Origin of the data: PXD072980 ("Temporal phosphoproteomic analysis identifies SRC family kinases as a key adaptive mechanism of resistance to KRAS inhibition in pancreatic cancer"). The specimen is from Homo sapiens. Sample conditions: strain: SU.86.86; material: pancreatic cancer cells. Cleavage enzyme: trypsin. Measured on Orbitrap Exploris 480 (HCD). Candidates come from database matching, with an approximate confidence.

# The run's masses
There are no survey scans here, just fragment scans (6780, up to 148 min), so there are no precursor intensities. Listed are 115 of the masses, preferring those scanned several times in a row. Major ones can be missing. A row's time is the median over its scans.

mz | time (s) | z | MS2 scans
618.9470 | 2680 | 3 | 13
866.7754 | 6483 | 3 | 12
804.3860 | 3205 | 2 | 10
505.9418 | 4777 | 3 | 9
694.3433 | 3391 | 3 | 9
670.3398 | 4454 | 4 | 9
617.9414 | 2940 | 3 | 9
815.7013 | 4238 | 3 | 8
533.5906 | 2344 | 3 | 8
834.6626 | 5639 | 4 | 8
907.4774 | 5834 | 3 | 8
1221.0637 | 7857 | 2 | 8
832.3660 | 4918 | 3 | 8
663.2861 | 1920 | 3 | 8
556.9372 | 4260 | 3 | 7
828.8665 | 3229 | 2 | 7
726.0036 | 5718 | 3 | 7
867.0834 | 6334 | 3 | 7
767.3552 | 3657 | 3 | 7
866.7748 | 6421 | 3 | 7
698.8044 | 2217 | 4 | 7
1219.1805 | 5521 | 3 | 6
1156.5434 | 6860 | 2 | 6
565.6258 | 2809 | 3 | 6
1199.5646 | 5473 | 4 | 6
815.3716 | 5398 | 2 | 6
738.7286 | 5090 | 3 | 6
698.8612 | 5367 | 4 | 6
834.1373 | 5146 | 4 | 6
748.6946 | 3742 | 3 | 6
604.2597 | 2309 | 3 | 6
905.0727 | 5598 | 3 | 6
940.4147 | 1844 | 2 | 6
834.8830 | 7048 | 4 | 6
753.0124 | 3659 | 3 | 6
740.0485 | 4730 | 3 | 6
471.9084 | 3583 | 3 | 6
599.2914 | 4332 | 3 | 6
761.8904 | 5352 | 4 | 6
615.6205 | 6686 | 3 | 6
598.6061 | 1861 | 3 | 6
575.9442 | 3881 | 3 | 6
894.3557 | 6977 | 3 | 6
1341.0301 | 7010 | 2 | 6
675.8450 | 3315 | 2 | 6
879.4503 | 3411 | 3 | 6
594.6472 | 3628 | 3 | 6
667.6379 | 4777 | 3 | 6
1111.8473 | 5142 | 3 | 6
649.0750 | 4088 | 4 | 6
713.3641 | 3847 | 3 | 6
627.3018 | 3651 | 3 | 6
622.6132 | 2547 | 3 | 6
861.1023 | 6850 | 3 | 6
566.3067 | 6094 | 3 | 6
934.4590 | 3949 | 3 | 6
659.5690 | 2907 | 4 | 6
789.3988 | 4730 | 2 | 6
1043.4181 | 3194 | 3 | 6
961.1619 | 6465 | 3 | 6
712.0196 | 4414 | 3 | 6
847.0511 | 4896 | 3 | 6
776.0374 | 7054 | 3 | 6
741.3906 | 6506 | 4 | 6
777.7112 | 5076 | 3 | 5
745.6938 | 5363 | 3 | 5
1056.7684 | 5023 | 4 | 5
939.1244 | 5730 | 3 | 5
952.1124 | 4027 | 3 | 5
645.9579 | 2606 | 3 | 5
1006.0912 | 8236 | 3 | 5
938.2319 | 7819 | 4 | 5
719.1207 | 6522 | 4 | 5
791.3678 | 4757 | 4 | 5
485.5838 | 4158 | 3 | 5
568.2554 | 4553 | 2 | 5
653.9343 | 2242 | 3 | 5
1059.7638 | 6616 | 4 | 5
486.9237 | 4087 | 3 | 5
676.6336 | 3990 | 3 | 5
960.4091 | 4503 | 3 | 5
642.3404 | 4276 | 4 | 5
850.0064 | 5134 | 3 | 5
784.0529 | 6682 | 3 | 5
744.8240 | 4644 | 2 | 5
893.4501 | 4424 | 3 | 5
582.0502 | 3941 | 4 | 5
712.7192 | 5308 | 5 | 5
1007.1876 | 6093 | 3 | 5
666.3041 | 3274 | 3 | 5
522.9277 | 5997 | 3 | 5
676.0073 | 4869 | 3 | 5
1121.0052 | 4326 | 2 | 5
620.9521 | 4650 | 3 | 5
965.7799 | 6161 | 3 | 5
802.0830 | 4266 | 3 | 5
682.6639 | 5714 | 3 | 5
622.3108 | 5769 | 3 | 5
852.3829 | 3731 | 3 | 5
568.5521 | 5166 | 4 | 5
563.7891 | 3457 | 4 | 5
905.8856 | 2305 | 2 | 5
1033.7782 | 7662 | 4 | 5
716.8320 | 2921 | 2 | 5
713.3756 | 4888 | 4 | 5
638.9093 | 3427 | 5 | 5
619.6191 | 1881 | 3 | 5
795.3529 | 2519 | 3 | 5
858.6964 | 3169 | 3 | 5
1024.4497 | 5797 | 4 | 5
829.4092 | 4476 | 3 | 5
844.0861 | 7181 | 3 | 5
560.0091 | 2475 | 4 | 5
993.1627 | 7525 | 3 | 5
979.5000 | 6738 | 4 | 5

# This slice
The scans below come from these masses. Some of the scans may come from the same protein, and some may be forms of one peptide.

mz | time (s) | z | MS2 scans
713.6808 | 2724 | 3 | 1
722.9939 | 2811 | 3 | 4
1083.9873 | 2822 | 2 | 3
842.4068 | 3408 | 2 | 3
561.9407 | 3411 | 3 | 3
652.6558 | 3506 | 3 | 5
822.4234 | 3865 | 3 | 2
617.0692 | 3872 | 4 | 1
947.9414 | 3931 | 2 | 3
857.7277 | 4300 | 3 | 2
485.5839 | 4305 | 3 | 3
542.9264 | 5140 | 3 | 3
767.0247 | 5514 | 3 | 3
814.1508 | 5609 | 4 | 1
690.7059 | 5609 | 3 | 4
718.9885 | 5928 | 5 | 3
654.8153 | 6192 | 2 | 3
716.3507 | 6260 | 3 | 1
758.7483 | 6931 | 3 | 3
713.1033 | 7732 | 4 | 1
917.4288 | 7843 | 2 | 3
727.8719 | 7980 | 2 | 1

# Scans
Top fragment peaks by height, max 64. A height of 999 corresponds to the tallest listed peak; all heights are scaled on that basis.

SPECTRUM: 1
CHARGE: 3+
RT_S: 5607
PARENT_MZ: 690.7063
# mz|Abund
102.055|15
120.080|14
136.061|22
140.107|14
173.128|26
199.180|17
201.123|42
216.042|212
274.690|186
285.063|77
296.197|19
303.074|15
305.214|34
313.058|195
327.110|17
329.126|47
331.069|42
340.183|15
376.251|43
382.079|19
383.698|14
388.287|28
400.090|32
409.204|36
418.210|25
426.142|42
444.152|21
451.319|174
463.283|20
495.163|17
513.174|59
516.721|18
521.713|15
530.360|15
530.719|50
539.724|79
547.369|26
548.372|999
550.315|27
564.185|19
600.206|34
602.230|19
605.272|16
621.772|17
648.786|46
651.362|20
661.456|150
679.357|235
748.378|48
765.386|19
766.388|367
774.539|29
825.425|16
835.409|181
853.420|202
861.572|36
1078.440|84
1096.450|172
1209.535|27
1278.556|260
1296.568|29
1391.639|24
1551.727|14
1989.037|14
Potential peptides:
- [TMTpro]-ASSESSY[Phospho]LSILPK[TMTpro] (high, 99%)
From: Pleckstrin homology-like domain family B member 2 (PHLDB2, Q86SQ0)
What each peak is: 548.37: y2; 766.39: b5; 1278.56: b9-18; 679.36: b4; 216.04: immonium Y(ph); 853.42: b6; 313.06: int(SY[Phospho]-18); 274.69: y2(2+); 835.41: b6-18; 451.32: y1; 1096.45: b7; 661.46: y3; 1078.44: b7-18; 748.38: b5-18; 376.25: b1; 426.14: int(SY[Phospho]L-18); 201.12: int(LS); 331.07: int(SY[Phospho]); 861.57: y5; 305.21: tag ion; 1296.57: b9; 774.54: y4; 550.32: b3; 1209.54: b8; 173.13: int(LS-28); 1391.64: b10-18; 444.15: int(SY[Phospho]L); 651.36: a4; 463.28: b2; 825.43: a6; 303.07: int(SY[Phospho]-28); 530.36: y2-18; 102.06: immonium E

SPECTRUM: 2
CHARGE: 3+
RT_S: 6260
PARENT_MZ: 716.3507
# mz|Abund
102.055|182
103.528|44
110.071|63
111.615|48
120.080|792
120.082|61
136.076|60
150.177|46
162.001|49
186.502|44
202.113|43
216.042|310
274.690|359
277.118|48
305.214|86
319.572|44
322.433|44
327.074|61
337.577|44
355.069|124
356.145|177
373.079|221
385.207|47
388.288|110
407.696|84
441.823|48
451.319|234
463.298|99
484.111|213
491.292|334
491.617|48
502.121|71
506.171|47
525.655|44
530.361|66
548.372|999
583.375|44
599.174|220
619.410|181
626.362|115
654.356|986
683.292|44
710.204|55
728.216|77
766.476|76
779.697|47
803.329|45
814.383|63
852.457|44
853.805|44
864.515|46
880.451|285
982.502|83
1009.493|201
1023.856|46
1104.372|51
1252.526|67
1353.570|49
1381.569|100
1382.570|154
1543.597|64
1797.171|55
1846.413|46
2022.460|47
Potential peptides:
- [TMTpro]-WYPEEY[Phospho]EFAPK[TMTpro] (high, 99%)
From: Oligoribonuclease, mitochondrial (REXO2, Q9Y3B8)
What each peak is: 548.37: y2; 654.36: b2; 120.08: immonium F; 274.69: y2(2+); 491.29: b1; 216.04: immonium Y(ph); 880.45: b4; 451.32: y1; 373.08: int(EY[Phospho]); 599.17: int(PEEY[Phospho]); 484.11: int(EEY[Phospho]-18); 1009.49: b5; 102.06: immonium E; 619.41: y3; 356.15: int(PEE); 1382.57: b7+i; 355.07: int(EY[Phospho]-18); 626.36: a2; 1381.57: b7; 463.30: a1; 305.21: tag ion; 728.22: int(PEEY[Phospho]E); 766.48: y4; 502.12: int(EEY[Phospho]); 1252.53: b6; 530.36: y2-18; 136.08: immonium Y; 1353.57: a7; 277.12: int(EF); 852.46: a4

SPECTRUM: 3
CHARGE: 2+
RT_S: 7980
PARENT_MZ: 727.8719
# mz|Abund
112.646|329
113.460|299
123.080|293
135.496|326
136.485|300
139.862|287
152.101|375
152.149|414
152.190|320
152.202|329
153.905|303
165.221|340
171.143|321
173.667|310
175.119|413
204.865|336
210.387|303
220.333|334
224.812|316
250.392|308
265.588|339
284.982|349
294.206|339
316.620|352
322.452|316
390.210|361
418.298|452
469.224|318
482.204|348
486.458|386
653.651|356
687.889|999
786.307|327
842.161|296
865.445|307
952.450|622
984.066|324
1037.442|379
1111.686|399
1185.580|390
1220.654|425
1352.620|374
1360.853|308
Potential peptides:
- [TMTpro]-IY[Phospho]QYIQSR (medium, 65%)
- [TMTpro]-IYQY[Phospho]IQSR (very low, 25%)
The peaks do not settle the modification site.
From: Dual specificity tyrosine-phosphorylation-regulated kinase 1A (DYRK1A, Q13627) (or a close relative)
What each peak is (best match): 952.45: b4; 418.30: b1; 175.12: y1; 1037.44: y7; 390.21: y3

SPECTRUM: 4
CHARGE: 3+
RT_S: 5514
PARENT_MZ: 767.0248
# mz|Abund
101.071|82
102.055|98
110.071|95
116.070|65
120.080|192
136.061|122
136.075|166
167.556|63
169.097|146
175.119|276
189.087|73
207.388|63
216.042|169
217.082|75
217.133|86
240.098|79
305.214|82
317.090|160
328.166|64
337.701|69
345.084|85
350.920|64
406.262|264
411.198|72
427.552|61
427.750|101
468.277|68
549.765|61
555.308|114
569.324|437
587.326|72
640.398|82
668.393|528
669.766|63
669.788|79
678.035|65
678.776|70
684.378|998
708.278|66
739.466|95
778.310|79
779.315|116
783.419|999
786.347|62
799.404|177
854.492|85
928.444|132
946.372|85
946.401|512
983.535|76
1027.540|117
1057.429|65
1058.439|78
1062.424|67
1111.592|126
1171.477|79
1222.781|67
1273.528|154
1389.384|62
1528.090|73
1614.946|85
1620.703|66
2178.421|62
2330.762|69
Potential peptides:
- [TMTpro]-TYVDPFTY[Phospho]EDPNQAVR (high, 98%)
From: Ephrin type-A receptor 4 (EPHA4, P54764)
What each peak is: 783.42: b4; 684.38: y6; 668.39: b3; 569.32: b2; 175.12: y1; 406.26: b1; 120.08: immonium F; 799.40: y7; 216.04: immonium Y(ph); 136.08: immonium Y; 317.09: int(TY[Phospho]-28); 928.44: y8; 1027.54: b6; 102.06: immonium E; 345.08: int(TY[Phospho]); 305.21: tag ion; 640.40: a3; 101.07: immonium Q; 1171.48: y9; 587.33: y5; 411.20: int(PNQA)

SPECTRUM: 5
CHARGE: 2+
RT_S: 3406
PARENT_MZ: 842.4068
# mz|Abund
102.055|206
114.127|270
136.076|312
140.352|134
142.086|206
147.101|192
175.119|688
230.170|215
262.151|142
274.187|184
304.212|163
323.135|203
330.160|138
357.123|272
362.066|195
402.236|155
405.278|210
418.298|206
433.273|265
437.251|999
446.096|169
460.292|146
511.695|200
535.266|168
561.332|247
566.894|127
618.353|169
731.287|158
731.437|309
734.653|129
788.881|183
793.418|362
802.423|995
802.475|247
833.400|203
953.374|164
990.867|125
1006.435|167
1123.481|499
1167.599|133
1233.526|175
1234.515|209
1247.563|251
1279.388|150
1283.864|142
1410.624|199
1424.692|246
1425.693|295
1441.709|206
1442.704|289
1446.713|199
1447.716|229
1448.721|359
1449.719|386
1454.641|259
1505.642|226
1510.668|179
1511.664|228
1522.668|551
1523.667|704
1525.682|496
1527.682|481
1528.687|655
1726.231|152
Potential peptides:
- [TMTpro]-QQGLASY[Phospho]DYVR (high, 99%)
From: Plectin (PLEC, Q15149)
What each peak is: 437.25: y3; 175.12: y1; 1123.48: y9; 793.42: prec-98(2+); 136.08: immonium Y; 731.44: b4; 433.27: b1; 1247.56: b8; 802.48: b5; 561.33: b2; 405.28: a1; 1234.52: y10-17; 833.40: prec-18(2+); 1410.62: b9; 274.19: y2; 1233.53: y10-18; 446.10: int(SY[Phospho]D); 618.35: b3; 953.37: y7

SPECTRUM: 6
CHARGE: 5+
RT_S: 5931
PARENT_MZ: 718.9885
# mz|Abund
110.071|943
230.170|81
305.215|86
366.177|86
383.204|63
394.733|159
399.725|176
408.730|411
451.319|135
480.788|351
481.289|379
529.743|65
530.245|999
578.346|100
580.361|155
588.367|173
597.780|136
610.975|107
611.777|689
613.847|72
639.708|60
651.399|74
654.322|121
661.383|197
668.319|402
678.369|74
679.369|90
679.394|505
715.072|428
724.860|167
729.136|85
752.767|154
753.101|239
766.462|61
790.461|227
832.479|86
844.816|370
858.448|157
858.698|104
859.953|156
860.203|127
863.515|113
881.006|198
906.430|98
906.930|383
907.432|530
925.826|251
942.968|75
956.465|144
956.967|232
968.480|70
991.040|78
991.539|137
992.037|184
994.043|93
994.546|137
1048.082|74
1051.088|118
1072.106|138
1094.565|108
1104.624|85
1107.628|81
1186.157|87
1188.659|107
Potential peptides:
- [TMTpro]-VSSTHY[Phospho]YLLPERPPYLDK[TMTpro]YEK[TMTpro] (fairly high, 95%)
From: ERBB receptor feedback inhibitor 1 (ERRFI1, Q9UJM3)
What each peak is: 530.25: b6(2+); 110.07: immonium H; 611.78: b7(2+); 679.39: b4; 715.07: y12(3+); 408.73: b5(2+); 668.32: b8(2+); 844.82: y15(3+); 925.83: y16(3+); 753.10: y13(3+)+i; 790.46: y14(3+); 881.01: y9(2+); 661.38: b4-18; 399.73: b5-18(2+); 588.37: y4(2+); 724.86: b9(2+); 580.36: y2; 752.77: y13(3+); 1072.11: y12(2+); 451.32: y1; 610.98: b12(3+); 578.35: b3; 305.22: tag ion; 832.48: y8(2+); 651.40: a4; 383.20: int(PER); 639.71: y10(3+)

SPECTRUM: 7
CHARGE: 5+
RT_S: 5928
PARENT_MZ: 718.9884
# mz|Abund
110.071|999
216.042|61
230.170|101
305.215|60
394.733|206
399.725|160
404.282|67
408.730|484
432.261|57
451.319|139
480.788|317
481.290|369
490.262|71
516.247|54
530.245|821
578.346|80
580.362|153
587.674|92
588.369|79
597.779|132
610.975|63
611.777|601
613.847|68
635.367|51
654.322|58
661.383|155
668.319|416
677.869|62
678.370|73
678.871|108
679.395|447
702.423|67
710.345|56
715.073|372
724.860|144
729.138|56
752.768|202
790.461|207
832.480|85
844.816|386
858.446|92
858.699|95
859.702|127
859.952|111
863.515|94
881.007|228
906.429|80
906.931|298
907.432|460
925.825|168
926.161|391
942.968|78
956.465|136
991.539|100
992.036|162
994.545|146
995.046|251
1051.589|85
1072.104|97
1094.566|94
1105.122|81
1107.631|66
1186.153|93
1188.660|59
The same precursor as scan 6 and at about the same time. The peaks in common include that scan's y8(2+), y9(2+), y12(2+), y12(3+), y13(3+), y14(3+), y15(3+) and y16(3+).
Potential peptides:
- [TMTpro]-VSSTHY[Phospho]YLLPERPPYLDK[TMTpro]YEK[TMTpro] (medium, 70%)
- [TMTpro]-VSSTHYY[Phospho]LLPERPPYLDK[TMTpro]YEK[TMTpro] (very low, 25%)
The peaks do not settle the modification site.
From: ERBB receptor feedback inhibitor 1 (ERRFI1, Q9UJM3)
What each peak is (best match): 110.07: immonium H; 530.25: b6(2+); 611.78: b7(2+); 408.73: b5(2+); 679.40: b4; 668.32: b8(2+); 926.16: y16(3+)+i; 844.82: y15(3+); 715.07: y12(3+); 881.01: y9(2+); 790.46: y14(3+); 752.77: y13(3+); 925.83: y16(3+); 399.73: b5-18(2+); 661.38: b4-18; 580.36: y2; 724.86: b9(2+); 451.32: y1; 1072.10: y12(2+); 587.67: y9(3+); 832.48: y8(2+); 578.35: b3; 588.37: y4(2+); 404.28: b1; 702.42: y6(2+); 610.98: b12(3+); 216.04: immonium Y(ph); 305.22: tag ion

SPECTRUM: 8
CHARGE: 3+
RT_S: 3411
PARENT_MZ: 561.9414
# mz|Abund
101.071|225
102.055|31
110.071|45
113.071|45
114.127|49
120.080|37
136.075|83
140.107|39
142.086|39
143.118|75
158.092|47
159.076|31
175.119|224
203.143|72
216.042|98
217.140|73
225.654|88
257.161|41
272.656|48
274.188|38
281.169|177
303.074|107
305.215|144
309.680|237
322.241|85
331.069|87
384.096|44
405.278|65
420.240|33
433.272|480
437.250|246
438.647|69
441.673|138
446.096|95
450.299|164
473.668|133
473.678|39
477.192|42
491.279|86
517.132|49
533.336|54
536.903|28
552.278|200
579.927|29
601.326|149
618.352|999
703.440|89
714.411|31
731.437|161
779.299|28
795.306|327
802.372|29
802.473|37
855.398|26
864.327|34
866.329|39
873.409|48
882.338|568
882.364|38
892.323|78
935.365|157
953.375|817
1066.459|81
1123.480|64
The same neutral mass as scan 5, at another charge and at about the same time. Shared peaks include scan 5's b3, b4, b5, y1, y2, y3, y7 and y9.
Potential peptides:
- [TMTpro]-QQGLASY[Phospho]DYVR (high, 99%)
From: Plectin (PLEC, Q15149)
What each peak is: 618.35: b3; 953.38: y7; 882.34: y6; 433.27: b1; 795.31: y5; 437.25: y3; 101.07: immonium Q; 175.12: y1; 552.28: y4; 731.44: b4; 935.37: y7-18; 601.33: b3-17; 305.22: tag ion; 441.67: y6(2+); 303.07: int(SY[Phospho]-28); 216.04: immonium Y(ph); 446.10: int(SY[Phospho]D); 703.44: a4; 331.07: int(SY[Phospho]); 136.08: immonium Y; 1066.46: y8; 405.28: a1; 1123.48: y9; 533.34: a2; 517.13: int(ASY[Phospho]D); 158.09: y1-17; 477.19: y7(2+); 257.16: y2-17; 274.19: y2; 802.47: b5; 864.33: y6-18; 159.08: int(AS); 714.41: b4-17

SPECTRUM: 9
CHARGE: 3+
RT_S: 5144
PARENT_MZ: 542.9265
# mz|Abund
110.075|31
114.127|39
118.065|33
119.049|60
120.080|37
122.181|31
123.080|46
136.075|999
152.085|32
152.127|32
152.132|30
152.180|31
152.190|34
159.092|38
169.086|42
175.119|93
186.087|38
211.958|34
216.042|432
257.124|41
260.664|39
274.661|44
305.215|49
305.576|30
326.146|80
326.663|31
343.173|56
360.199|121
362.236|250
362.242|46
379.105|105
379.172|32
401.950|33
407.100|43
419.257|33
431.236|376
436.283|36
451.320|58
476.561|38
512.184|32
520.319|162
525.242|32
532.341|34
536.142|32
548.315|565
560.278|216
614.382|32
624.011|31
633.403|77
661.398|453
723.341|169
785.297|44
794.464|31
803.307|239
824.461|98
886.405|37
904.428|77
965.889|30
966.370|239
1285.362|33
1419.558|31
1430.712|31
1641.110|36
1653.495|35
Potential peptides:
- [TMTpro]-GWLYY[Phospho]EAGQR (fairly high, 90%)
- [TMTpro]-GWLY[Phospho]YEAGQR (very low, 10%)
The peaks do not settle the modification site.
From: Plectin (PLEC, Q15149)
What each peak is (best match): 136.08: immonium Y; 548.32: b2; 661.40: b3; 216.04: immonium Y(ph); 431.24: y4; 362.24: b1; 803.31: y6; 966.37: y7; 560.28: y5; 520.32: a2; 360.20: y3; 379.11: int(YY[Phospho]-28); 824.46: b4; 175.12: y1; 633.40: a3; 343.17: y3-17; 305.22: tag ion; 785.30: y6-18; 407.10: int(YY[Phospho]); 257.12: int(AGQ); 159.09: immonium W; 186.09: int(GQ); 536.14: int(YY[Phospho]E)

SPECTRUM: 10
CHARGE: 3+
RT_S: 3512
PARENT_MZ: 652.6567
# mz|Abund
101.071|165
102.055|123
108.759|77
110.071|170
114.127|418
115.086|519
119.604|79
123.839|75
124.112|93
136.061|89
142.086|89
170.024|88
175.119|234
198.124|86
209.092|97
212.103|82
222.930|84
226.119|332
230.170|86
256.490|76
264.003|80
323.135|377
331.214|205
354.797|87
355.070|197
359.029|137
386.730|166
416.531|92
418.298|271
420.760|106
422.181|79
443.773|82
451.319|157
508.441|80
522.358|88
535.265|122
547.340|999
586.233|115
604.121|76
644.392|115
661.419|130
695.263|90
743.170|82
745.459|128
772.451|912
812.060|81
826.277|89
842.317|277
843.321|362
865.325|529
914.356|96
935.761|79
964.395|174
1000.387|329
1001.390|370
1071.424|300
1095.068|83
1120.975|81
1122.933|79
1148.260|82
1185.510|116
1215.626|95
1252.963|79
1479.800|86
Potential peptides:
- [TMTpro]-LEPQIASASEY[Phospho]AHR (high, 99%)
From: Perilipin-3 (PLIN3, O60664)
What each peak is: 547.34: b2; 772.45: b4; 1001.39: y8+i; 1000.39: y8; 1071.42: y9; 842.32: y6; 418.30: b1; 175.12: y1; 110.07: immonium H; 101.07: immonium Q; 102.06: immonium E; 644.39: b3

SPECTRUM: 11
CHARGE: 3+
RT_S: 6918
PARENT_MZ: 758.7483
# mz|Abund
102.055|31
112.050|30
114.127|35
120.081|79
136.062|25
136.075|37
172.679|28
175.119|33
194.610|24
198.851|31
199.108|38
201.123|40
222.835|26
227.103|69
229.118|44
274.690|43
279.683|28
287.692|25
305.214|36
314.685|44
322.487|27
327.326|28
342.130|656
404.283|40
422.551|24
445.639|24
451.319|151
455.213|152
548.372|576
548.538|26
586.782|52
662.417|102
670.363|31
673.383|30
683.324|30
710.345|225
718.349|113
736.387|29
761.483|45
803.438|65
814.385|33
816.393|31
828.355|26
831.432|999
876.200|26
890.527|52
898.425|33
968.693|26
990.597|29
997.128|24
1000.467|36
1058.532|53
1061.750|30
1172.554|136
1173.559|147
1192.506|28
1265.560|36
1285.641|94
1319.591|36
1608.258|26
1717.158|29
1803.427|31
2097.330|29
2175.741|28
Potential peptides:
- [TMTpro]-VY[Phospho]ALPEDLVEVNPK[TMTpro] (high, 99%)
From: Plastin-2 (LCP1, P13796)
What each peak is: 831.43: b4; 342.13: int(PED); 548.37: y2; 455.21: int(LPED); 451.32: y1; 1173.56: b7+i; 1172.55: b7; 718.35: b3; 662.42: y3; 1285.64: b8; 227.10: int(PE); 803.44: a4; 890.53: y5; 761.48: y4; 229.12: int(DL); 274.69: y2(2+); 201.12: int(DL-28); 404.28: b1; 199.11: int(PE-28); 136.08: immonium Y; 305.21: tag ion; 102.06: immonium E; 683.32: int(PEDLVE)

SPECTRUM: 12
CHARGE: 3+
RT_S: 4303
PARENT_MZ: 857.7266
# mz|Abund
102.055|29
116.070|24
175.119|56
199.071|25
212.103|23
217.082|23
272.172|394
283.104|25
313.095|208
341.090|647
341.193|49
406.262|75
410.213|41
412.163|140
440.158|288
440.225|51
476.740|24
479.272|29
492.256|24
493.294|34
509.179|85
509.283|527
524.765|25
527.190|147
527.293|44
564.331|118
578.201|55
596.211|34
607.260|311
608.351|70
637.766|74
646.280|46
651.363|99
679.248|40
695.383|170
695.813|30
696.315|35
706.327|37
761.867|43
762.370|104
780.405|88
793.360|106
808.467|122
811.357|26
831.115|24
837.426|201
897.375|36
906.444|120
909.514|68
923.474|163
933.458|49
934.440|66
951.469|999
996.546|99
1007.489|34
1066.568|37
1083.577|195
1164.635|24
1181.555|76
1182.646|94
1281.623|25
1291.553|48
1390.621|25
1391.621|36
Potential peptides:
- [TMTpro]-TSASEGNPY[Phospho]VSSTLSVPAS[Phospho]PR (high, 99%)
From: Pleckstrin homology-like domain family B member 2 (PHLDB2, Q86SQ0)
What each peak is: 951.47: b7; 341.09: int(PY[Phospho]); 509.28: y5-98; 272.17: y2; 607.26: y5; 440.16: int(PY[Phospho]V); 313.10: int(PY[Phospho]-28); 837.43: b6; 1083.58: y11-98; 695.38: y7-98; 923.47: a7; 527.19: int(PY[Phospho]VS); 808.47: y8-98; 906.44: y8; 564.33: b3; 793.36: y7; 651.36: b4; 996.55: y10-98; 1182.65: y12-98; 780.41: b5; 1181.56: y11; 406.26: b1; 608.35: y6-98; 909.51: y9-98; 934.44: b7-17; 175.12: y1; 933.46: b7-18; 341.19: y3-98; 1291.55: b9; 761.87: y14-98(2+); 706.33: y6; 1391.62: b10+i; 1007.49: y9; 493.29: b2; 102.06: immonium E; 1390.62: b10; 199.07: int(SE-18); 217.08: int(SE); 212.10: int(NP)

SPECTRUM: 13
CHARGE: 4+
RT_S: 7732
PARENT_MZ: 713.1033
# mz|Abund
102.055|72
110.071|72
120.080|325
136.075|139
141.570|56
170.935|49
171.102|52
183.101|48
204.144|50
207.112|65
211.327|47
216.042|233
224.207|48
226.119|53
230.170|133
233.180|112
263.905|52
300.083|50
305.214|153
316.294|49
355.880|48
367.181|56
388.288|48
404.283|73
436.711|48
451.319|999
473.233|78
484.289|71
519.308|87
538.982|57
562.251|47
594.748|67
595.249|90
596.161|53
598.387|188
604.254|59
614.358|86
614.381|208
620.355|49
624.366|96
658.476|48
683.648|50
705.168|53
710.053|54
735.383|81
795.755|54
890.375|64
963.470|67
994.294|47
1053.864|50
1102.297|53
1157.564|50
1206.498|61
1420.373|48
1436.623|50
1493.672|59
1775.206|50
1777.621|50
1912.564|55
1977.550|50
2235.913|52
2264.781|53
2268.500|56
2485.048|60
Potential peptides:
- [TMTpro]-VDTDGNGY[Phospho]ISFNELNDLFK[TMTpro] (fairly high, 90%)
From: Plastin-2 (LCP1, P13796)
What each peak is: 451.32: y1; 120.08: immonium F; 216.04: immonium Y(ph); 598.39: y2; 305.21: tag ion; 136.08: immonium Y; 519.31: b2; 735.38: b4; 404.28: b1; 102.06: immonium E; 963.47: b7; 1206.50: b8; 620.36: b3

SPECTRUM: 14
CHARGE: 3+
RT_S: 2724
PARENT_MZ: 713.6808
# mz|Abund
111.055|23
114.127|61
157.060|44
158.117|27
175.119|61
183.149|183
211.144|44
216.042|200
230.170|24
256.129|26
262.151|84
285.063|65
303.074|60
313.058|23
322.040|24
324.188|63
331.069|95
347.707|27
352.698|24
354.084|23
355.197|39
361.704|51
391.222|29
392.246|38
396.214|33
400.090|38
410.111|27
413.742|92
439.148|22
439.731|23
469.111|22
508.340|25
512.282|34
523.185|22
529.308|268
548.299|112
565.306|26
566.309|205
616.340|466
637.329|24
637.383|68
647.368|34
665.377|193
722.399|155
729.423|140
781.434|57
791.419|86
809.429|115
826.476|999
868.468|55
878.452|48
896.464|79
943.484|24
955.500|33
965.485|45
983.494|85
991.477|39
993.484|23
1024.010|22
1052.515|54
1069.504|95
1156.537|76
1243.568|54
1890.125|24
Potential peptides:
- [TMTpro]-SSSVGSSSSY[Phospho]PISPAVSR (high, 99%)
From: Plectin (PLEC, Q15149)
What each peak is: 826.48: y8; 616.34: y6; 529.31: y5; 566.31: b3; 216.04: immonium Y(ph); 665.38: b4; 183.15: int(PI-28); 722.40: b5; 729.42: y7; 809.43: b6; 548.30: b3-18; 1069.50: y9; 331.07: int(SY[Phospho]); 413.74: y8(2+); 791.42: b6-18; 983.49: b8; 262.15: y2; 896.46: b7; 1156.54: y10; 637.38: a4; 175.12: y1; 303.07: int(SY[Phospho]-28); 781.43: a6; 868.47: a7; 1243.57: y11; 1052.52: b9-18; 878.45: b7-18; 965.49: b8-18; 211.14: int(PI); 355.20: int(SPAV); 392.25: b1; 647.37: b4-18; 512.28: y5-17; 955.50: a8; 256.13: int(SPA); 313.06: int(SY[Phospho]-18)

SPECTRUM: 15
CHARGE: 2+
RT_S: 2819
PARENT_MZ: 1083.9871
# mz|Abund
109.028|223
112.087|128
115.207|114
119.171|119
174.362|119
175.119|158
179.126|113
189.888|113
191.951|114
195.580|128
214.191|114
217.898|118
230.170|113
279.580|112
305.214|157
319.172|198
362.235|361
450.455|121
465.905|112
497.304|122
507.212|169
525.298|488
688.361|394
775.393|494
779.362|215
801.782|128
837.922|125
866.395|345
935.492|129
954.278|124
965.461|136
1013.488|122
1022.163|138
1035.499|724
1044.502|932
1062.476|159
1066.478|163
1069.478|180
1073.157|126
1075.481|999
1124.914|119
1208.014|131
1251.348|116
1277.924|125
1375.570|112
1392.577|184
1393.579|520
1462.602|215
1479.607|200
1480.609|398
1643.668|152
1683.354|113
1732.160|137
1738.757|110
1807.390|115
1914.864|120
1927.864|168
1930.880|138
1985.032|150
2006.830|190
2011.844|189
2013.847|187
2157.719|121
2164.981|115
Potential peptides:
- [TMTpro]-GYYSPY[Phospho]SVSGSGSTAGSR (fairly high, 95%)
From: Plectin (PLEC, Q15149)
What each peak is: 1075.48: prec-17(2+); 775.39: b4; 525.30: b2; 688.36: b3; 362.24: b1; 866.40: y10; 779.36: y9; 1479.61: y15; 319.17: y3; 1392.58: y14; 175.12: y1; 305.21: tag ion; 965.46: y11; 112.09: immonium R-17; 497.30: a2

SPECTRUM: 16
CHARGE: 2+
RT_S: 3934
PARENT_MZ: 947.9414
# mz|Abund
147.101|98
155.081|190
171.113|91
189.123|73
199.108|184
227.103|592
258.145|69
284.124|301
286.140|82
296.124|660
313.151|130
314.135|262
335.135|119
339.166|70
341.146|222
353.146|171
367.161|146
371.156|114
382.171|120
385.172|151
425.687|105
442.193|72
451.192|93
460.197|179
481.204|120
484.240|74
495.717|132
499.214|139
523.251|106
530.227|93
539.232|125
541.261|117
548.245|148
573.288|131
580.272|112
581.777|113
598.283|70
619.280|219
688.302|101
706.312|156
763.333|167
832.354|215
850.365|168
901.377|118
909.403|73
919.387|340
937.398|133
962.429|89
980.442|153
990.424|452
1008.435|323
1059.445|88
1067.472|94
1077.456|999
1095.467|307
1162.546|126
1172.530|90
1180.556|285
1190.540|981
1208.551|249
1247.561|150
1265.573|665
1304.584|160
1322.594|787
Potential peptides:
- [TMTpro]-Y[Phospho]ASGSSASLGGPESAVA (high, 99%)
From: Plectin (PLEC, Q15149)
What each peak is: 1077.46: b8-18; 1190.54: b9-18; 1322.59: b11; 1265.57: b10; 296.12: int(PES-18); 227.10: int(PE); 990.42: b7-18; 919.39: b6-18; 1008.44: b7; 1095.47: b8; 284.12: int(GPE); 1180.56: a9; 314.14: int(PES); 1208.55: b9; 341.15: int(GGPE); 619.28: b2; 832.35: b5-18; 155.08: int(GP); 199.11: int(PE-28); 850.37: b5; 763.33: b4; 1304.58: b11-18; 706.31: b3; 980.44: a7; 385.17: int(PESA); 1247.56: b10-18; 548.25: b1; 937.40: b6; 573.29: y6; 371.16: int(GPES); 688.30: b3-18; 1067.47: a8; 171.11: y2-18; 484.24: int(PESAV); 189.12: y2; 909.40: a6; 258.15: int(SLG)

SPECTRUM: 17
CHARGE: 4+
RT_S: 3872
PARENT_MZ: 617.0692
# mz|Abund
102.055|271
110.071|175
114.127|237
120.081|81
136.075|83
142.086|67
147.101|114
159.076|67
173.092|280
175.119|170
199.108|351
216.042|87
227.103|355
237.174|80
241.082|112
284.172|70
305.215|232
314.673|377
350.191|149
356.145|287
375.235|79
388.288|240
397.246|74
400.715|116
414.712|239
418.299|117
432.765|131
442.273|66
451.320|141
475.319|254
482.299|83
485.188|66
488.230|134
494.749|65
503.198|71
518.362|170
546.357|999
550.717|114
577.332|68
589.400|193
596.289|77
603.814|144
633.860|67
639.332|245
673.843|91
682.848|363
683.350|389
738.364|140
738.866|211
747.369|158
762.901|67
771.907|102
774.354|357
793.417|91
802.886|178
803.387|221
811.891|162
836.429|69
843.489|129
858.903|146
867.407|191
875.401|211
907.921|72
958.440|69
Potential peptides:
- [TMTpro]-LGAAPEEESAY[Phospho]VAGEK[TMTpro]R (high, 99%)
From: NSFL1 cofactor p47 (NSFL1C, Q9UNZ2)
What each peak is: 546.36: b3; 683.35: y9(2+)+i; 682.85: y9(2+); 356.15: int(PEE); 102.06: immonium E; 475.32: b2; 639.33: y8(2+); 305.22: tag ion; 803.39: y11-18(2+)+i; 738.87: y10-18(2+)+i; 867.41: y12-18(2+); 802.89: y11-18(2+); 175.12: y1; 518.36: a3; 811.89: y11(2+); 747.37: y10(2+); 603.81: y7(2+); 738.36: y10-18(2+); 432.77: y5(2+); 843.49: b6; 418.30: b1; 673.84: y9-18(2+); 216.04: immonium Y(ph); 482.30: y6(2+); 136.08: immonium Y; 397.25: y4(2+); 485.19: int(PEEE)

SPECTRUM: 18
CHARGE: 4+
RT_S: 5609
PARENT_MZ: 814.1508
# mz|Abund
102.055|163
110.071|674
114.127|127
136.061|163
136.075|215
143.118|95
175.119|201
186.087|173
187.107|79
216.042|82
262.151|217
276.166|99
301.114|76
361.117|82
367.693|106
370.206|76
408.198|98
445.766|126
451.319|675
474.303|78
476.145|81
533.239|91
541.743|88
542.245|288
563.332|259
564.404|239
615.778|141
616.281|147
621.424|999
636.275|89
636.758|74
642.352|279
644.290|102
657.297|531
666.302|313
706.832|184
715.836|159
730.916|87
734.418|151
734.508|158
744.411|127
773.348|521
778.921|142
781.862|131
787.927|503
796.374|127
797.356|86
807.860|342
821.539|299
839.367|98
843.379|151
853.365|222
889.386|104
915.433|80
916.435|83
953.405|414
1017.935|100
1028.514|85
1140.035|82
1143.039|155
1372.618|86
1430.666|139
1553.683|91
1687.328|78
Potential peptides:
- [TMTpro]-AHEPTY[Phospho]FTVDC[Carbamidomethyl]AEAGQGDVSIGIK[TMTpro] (high, 99%)
From: Filamin-A (FLNA, P21333)
What each peak is: 621.42: y3; 451.32: y1; 110.07: immonium H; 657.30: b8-18(2+); 773.35: b10(2+); 953.41: b13(2+); 666.30: b8(2+); 821.54: y5; 542.25: b6(2+); 642.35: b3; 564.40: y2; 853.37: b11(2+); 136.08: immonium Y; 706.83: b9-18(2+); 186.09: int(GQ); 102.06: immonium E; 715.84: b9(2+); 734.51: y4; 616.28: b7(2+)+i; 615.78: b7(2+); 1430.67: b9; 533.24: b6-18(2+); 216.04: immonium Y(ph); 361.12: int(C[Carbamidomethyl]AE); 476.15: int(DC[Carbamidomethyl]AE); 187.11: int(VS); 370.21: b4(2+); 301.11: int(QGD)

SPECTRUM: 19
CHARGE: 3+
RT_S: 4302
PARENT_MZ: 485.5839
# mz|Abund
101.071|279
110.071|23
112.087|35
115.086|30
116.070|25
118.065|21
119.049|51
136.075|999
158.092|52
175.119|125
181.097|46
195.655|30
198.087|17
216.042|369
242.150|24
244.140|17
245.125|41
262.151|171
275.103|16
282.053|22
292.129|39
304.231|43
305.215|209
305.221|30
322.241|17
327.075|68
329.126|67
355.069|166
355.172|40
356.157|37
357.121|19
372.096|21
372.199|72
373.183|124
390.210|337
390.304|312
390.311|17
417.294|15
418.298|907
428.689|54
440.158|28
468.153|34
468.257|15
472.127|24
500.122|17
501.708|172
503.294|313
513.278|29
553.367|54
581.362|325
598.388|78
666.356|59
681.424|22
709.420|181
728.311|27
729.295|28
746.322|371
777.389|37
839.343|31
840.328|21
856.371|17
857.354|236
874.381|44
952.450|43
Potential peptides:
- [TMTpro]-IYQY[Phospho]IQSR (high, 99%)
From: Dual specificity tyrosine-phosphorylation-regulated kinase 1A (DYRK1A, Q13627) (or a close relative)
What each peak is: 136.08: immonium Y; 418.30: b1; 746.32: y5; 216.04: immonium Y(ph); 390.21: y3; 581.36: b2; 503.29: y4; 390.30: a1; 101.07: immonium Q; 857.35: y6-17; 305.22: tag ion; 709.42: b3; 262.15: y2; 175.12: y1; 373.18: y3-17; 372.20: y3-18; 329.13: int(Y[Phospho]I-28); 428.69: y6-18(2+); 553.37: a2; 158.09: y1-17; 874.38: y6; 952.45: b4; 245.13: y2-17; 292.13: y6(3+); 112.09: immonium R-17; 729.30: y5-17; 728.31: y5-18; 242.15: int(IQ); 681.42: a3; 372.10: int(QY[Phospho]); 357.12: int(Y[Phospho]I); 244.14: y2-18; 856.37: y6-18

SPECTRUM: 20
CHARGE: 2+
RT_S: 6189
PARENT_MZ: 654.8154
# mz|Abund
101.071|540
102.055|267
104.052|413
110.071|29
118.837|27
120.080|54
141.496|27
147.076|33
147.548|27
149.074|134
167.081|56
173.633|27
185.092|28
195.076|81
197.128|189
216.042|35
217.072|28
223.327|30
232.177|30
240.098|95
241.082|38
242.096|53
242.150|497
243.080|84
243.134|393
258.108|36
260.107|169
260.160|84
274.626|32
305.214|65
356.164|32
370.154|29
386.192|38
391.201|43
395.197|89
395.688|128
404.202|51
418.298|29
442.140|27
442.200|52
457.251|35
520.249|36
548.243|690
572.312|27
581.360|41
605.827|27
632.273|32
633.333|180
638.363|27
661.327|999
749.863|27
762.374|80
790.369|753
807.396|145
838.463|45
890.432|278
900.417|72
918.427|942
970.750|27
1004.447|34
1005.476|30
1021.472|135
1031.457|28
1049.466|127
Potential peptides:
- [TMTpro]-Y[Phospho]LEQMQI (high, 99%)
From: Amyloid beta precursor like protein 2 (APLP2, Q06481)
What each peak is: 661.33: b2; 918.43: b4; 790.37: b3; 548.24: b1; 101.07: immonium Q; 242.15: y2-18; 104.05: immonium M; 243.13: y2-17; 890.43: a4; 102.06: immonium E; 633.33: a2; 260.11: int(QM); 1021.47: a5; 1049.47: b5; 240.10: int(EQ-18); 260.16: y2; 762.37: a3; 900.42: b4-18; 305.21: tag ion; 391.20: y3; 520.25: a1; 258.11: int(EQ); 216.04: immonium Y(ph); 1031.46: b5-18; 605.83: prec-98(2+)

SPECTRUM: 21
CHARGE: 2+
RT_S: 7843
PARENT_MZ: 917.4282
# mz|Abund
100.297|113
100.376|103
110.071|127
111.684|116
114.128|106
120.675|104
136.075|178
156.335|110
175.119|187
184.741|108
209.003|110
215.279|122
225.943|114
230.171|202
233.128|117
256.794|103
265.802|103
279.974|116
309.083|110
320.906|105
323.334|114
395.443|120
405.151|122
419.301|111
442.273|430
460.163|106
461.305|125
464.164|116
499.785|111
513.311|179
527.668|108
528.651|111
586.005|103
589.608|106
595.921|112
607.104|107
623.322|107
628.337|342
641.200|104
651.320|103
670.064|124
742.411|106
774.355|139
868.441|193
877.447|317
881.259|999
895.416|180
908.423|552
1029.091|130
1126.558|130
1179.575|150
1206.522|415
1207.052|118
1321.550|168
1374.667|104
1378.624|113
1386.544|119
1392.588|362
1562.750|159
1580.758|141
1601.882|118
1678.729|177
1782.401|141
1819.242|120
Potential peptides:
- [TMTpro]-HADAEMTGY[Phospho]VVTR (fairly high, 90%)
From: Mitogen-activated protein kinase 13 (MAPK13, O15264)
What each peak is: 908.42: prec-18(2+); 442.27: b1; 1206.52: y10; 1392.59: y12; 628.34: b3; 868.44: prec-98(2+); 175.12: y1; 513.31: b2; 136.08: immonium Y; 1321.55: y11; 774.36: y6; 110.07: immonium H

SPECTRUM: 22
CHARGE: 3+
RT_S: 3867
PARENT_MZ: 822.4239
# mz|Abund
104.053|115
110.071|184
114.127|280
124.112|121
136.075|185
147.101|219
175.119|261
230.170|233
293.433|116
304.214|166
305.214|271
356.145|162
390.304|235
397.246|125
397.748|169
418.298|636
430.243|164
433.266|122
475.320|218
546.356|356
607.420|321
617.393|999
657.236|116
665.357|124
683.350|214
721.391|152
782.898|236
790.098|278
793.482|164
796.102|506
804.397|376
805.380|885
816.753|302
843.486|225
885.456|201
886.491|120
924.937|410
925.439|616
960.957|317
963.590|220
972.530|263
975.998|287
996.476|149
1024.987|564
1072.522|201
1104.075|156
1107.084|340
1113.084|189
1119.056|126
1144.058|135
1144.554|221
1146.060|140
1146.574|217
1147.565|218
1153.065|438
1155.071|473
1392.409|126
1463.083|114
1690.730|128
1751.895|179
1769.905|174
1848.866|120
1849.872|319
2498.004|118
The same neutral mass as scan 17, at another charge and at about the same time. Shared peaks include scan 17's b1, b2, b3, b6, y1 and y4(2+).
Potential peptides:
- [TMTpro]-LGAAPEEESAY[Phospho]VAGEK[TMTpro]R (fairly high, 95%)
From: NSFL1 cofactor p47 (NSFL1C, Q9UNZ2)
What each peak is: 617.39: b4; 418.30: b1; 925.44: y13(2+)+i; 924.94: y13(2+); 546.36: b3; 607.42: y2; 816.75: prec-17(3+); 305.21: tag ion; 972.53: b7; 175.12: y1; 390.30: a1; 843.49: b6; 963.59: y6; 475.32: b2; 136.08: immonium Y; 304.21: y2(2+); 793.48: y4; 356.15: int(PEE); 397.25: y4(2+); 1848.87: y13

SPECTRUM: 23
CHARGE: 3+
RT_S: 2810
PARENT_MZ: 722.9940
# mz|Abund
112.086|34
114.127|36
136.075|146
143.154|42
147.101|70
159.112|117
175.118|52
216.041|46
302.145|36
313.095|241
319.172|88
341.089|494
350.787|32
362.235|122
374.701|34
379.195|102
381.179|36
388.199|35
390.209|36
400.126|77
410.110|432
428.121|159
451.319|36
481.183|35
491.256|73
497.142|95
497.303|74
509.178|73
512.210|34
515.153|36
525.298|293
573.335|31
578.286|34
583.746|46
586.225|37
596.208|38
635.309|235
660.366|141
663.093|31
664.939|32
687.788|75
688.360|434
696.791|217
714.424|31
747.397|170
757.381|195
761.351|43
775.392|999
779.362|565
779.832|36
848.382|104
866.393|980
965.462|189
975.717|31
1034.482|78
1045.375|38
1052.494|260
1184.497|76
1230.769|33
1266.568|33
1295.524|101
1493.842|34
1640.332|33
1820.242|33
The same neutral mass as scan 15, at another charge and at about the same time. Shared peaks include that scan's b2, b3, b4, y1, y3, y9, y10 and y11.
Potential peptides:
- [TMTpro]-GYYSPY[Phospho]SVSGSGSTAGSR (high, 99%)
From: Plectin (PLEC, Q15149)
What each peak is: 775.39: b4; 866.39: y10; 779.36: y9; 341.09: int(PY[Phospho]); 688.36: b3; 410.11: int(SPY[Phospho]-18); 525.30: b2; 1052.49: y12; 313.10: int(PY[Phospho]-28); 635.31: y7; 696.79: y14(2+); 757.38: b4-18; 965.46: y11; 747.40: a4; 428.12: int(SPY[Phospho]); 136.08: immonium Y; 660.37: a3; 362.24: b1; 848.38: y10-18; 1295.52: y13; 319.17: y3; 1034.48: y12-18; 1184.50: b7-18; 687.79: y14-18(2+); 497.30: a2; 491.26: y5; 175.12: y1; 216.04: immonium Y(ph); 761.35: y9-18; 302.15: y3-17; 390.21: y4; 381.18: y9-18(2+); 515.15: int(SPY[Phospho]S); 578.29: y6; 112.09: immonium R-17

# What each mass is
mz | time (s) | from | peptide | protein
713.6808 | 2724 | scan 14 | [TMTpro]-SSSVGSSSSY[Phospho]PISPAVSR | PLEC
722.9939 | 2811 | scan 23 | [TMTpro]-GYYSPY[Phospho]SVSGSGSTAGSR | PLEC
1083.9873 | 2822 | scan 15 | [TMTpro]-GYYSPY[Phospho]SVSGSGSTAGSR | PLEC
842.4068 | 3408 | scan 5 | [TMTpro]-QQGLASY[Phospho]DYVR | PLEC
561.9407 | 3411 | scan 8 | [TMTpro]-QQGLASY[Phospho]DYVR | PLEC
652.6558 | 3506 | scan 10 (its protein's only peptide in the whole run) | [TMTpro]-LEPQIASASEY[Phospho]AHR | PLIN3 (rests on one peptide)
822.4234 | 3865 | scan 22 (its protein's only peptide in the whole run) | [TMTpro]-LGAAPEEESAY[Phospho]VAGEK[TMTpro]R | NSFL1C (rests on one peptide)
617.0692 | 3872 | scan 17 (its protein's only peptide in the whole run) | [TMTpro]-LGAAPEEESAY[Phospho]VAGEK[TMTpro]R | NSFL1C (rests on one peptide)
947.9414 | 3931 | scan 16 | [TMTpro]-Y[Phospho]ASGSSASLGGPESAVA | PLEC
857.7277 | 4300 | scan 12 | [TMTpro]-TSASEGNPY[Phospho]VSSTLSVPAS[Phospho]PR | PHLDB2
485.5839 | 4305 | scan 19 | [TMTpro]-IYQY[Phospho]IQSR | DYRK1A (or a close relative)
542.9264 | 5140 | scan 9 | [TMTpro]-GWLYY[Phospho]EAGQR (site uncertain) | PLEC
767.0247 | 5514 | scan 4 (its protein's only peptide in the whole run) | [TMTpro]-TYVDPFTY[Phospho]EDPNQAVR | EPHA4 (rests on one peptide)
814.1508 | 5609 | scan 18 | [TMTpro]-AHEPTY[Phospho]FTVDC[Carbamidomethyl]AEAGQGDVSIGIK[TMTpro] | FLNA
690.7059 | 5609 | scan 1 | [TMTpro]-ASSESSY[Phospho]LSILPK[TMTpro] | PHLDB2
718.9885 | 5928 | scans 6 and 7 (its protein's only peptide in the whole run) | [TMTpro]-VSSTHY[Phospho]YLLPERPPYLDK[TMTpro]YEK[TMTpro] | ERRFI1 (rests on one peptide)
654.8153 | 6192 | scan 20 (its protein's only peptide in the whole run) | [TMTpro]-Y[Phospho]LEQMQI | APLP2 (rests on one peptide)
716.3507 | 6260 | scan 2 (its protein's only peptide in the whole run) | [TMTpro]-WYPEEY[Phospho]EFAPK[TMTpro] | REXO2 (rests on one peptide)
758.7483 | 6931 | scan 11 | [TMTpro]-VY[Phospho]ALPEDLVEVNPK[TMTpro] | LCP1
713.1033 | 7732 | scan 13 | [TMTpro]-VDTDGNGY[Phospho]ISFNELNDLFK[TMTpro] | LCP1
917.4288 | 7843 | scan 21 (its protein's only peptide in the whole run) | [TMTpro]-HADAEMTGY[Phospho]VVTR | MAPK13 (rests on one peptide)
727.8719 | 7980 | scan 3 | [TMTpro]-IY[Phospho]QYIQSR (site uncertain) | DYRK1A (or a close relative)

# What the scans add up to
- Scans 1 and 12: 2 peptides of Pleckstrin homology-like domain family B member 2 (PHLDB2, Q86SQ0). These scans cover residues 316-336 and 561-573 of its 1253 residues.
- Scans 5, 8, 9, 14, 15, 16 and 23: 5 peptides of Plectin (PLEC, Q15149). These scans cover residues 3771-3781, 4384-4401, 4514-4523, 4610-4627 and 4668-4684 of its 4684 residues.
- Scans 11 and 13: 2 peptides of Plastin-2 (LCP1, P13796). These scans cover residues 21-39 and 597-610 of its 627 residues.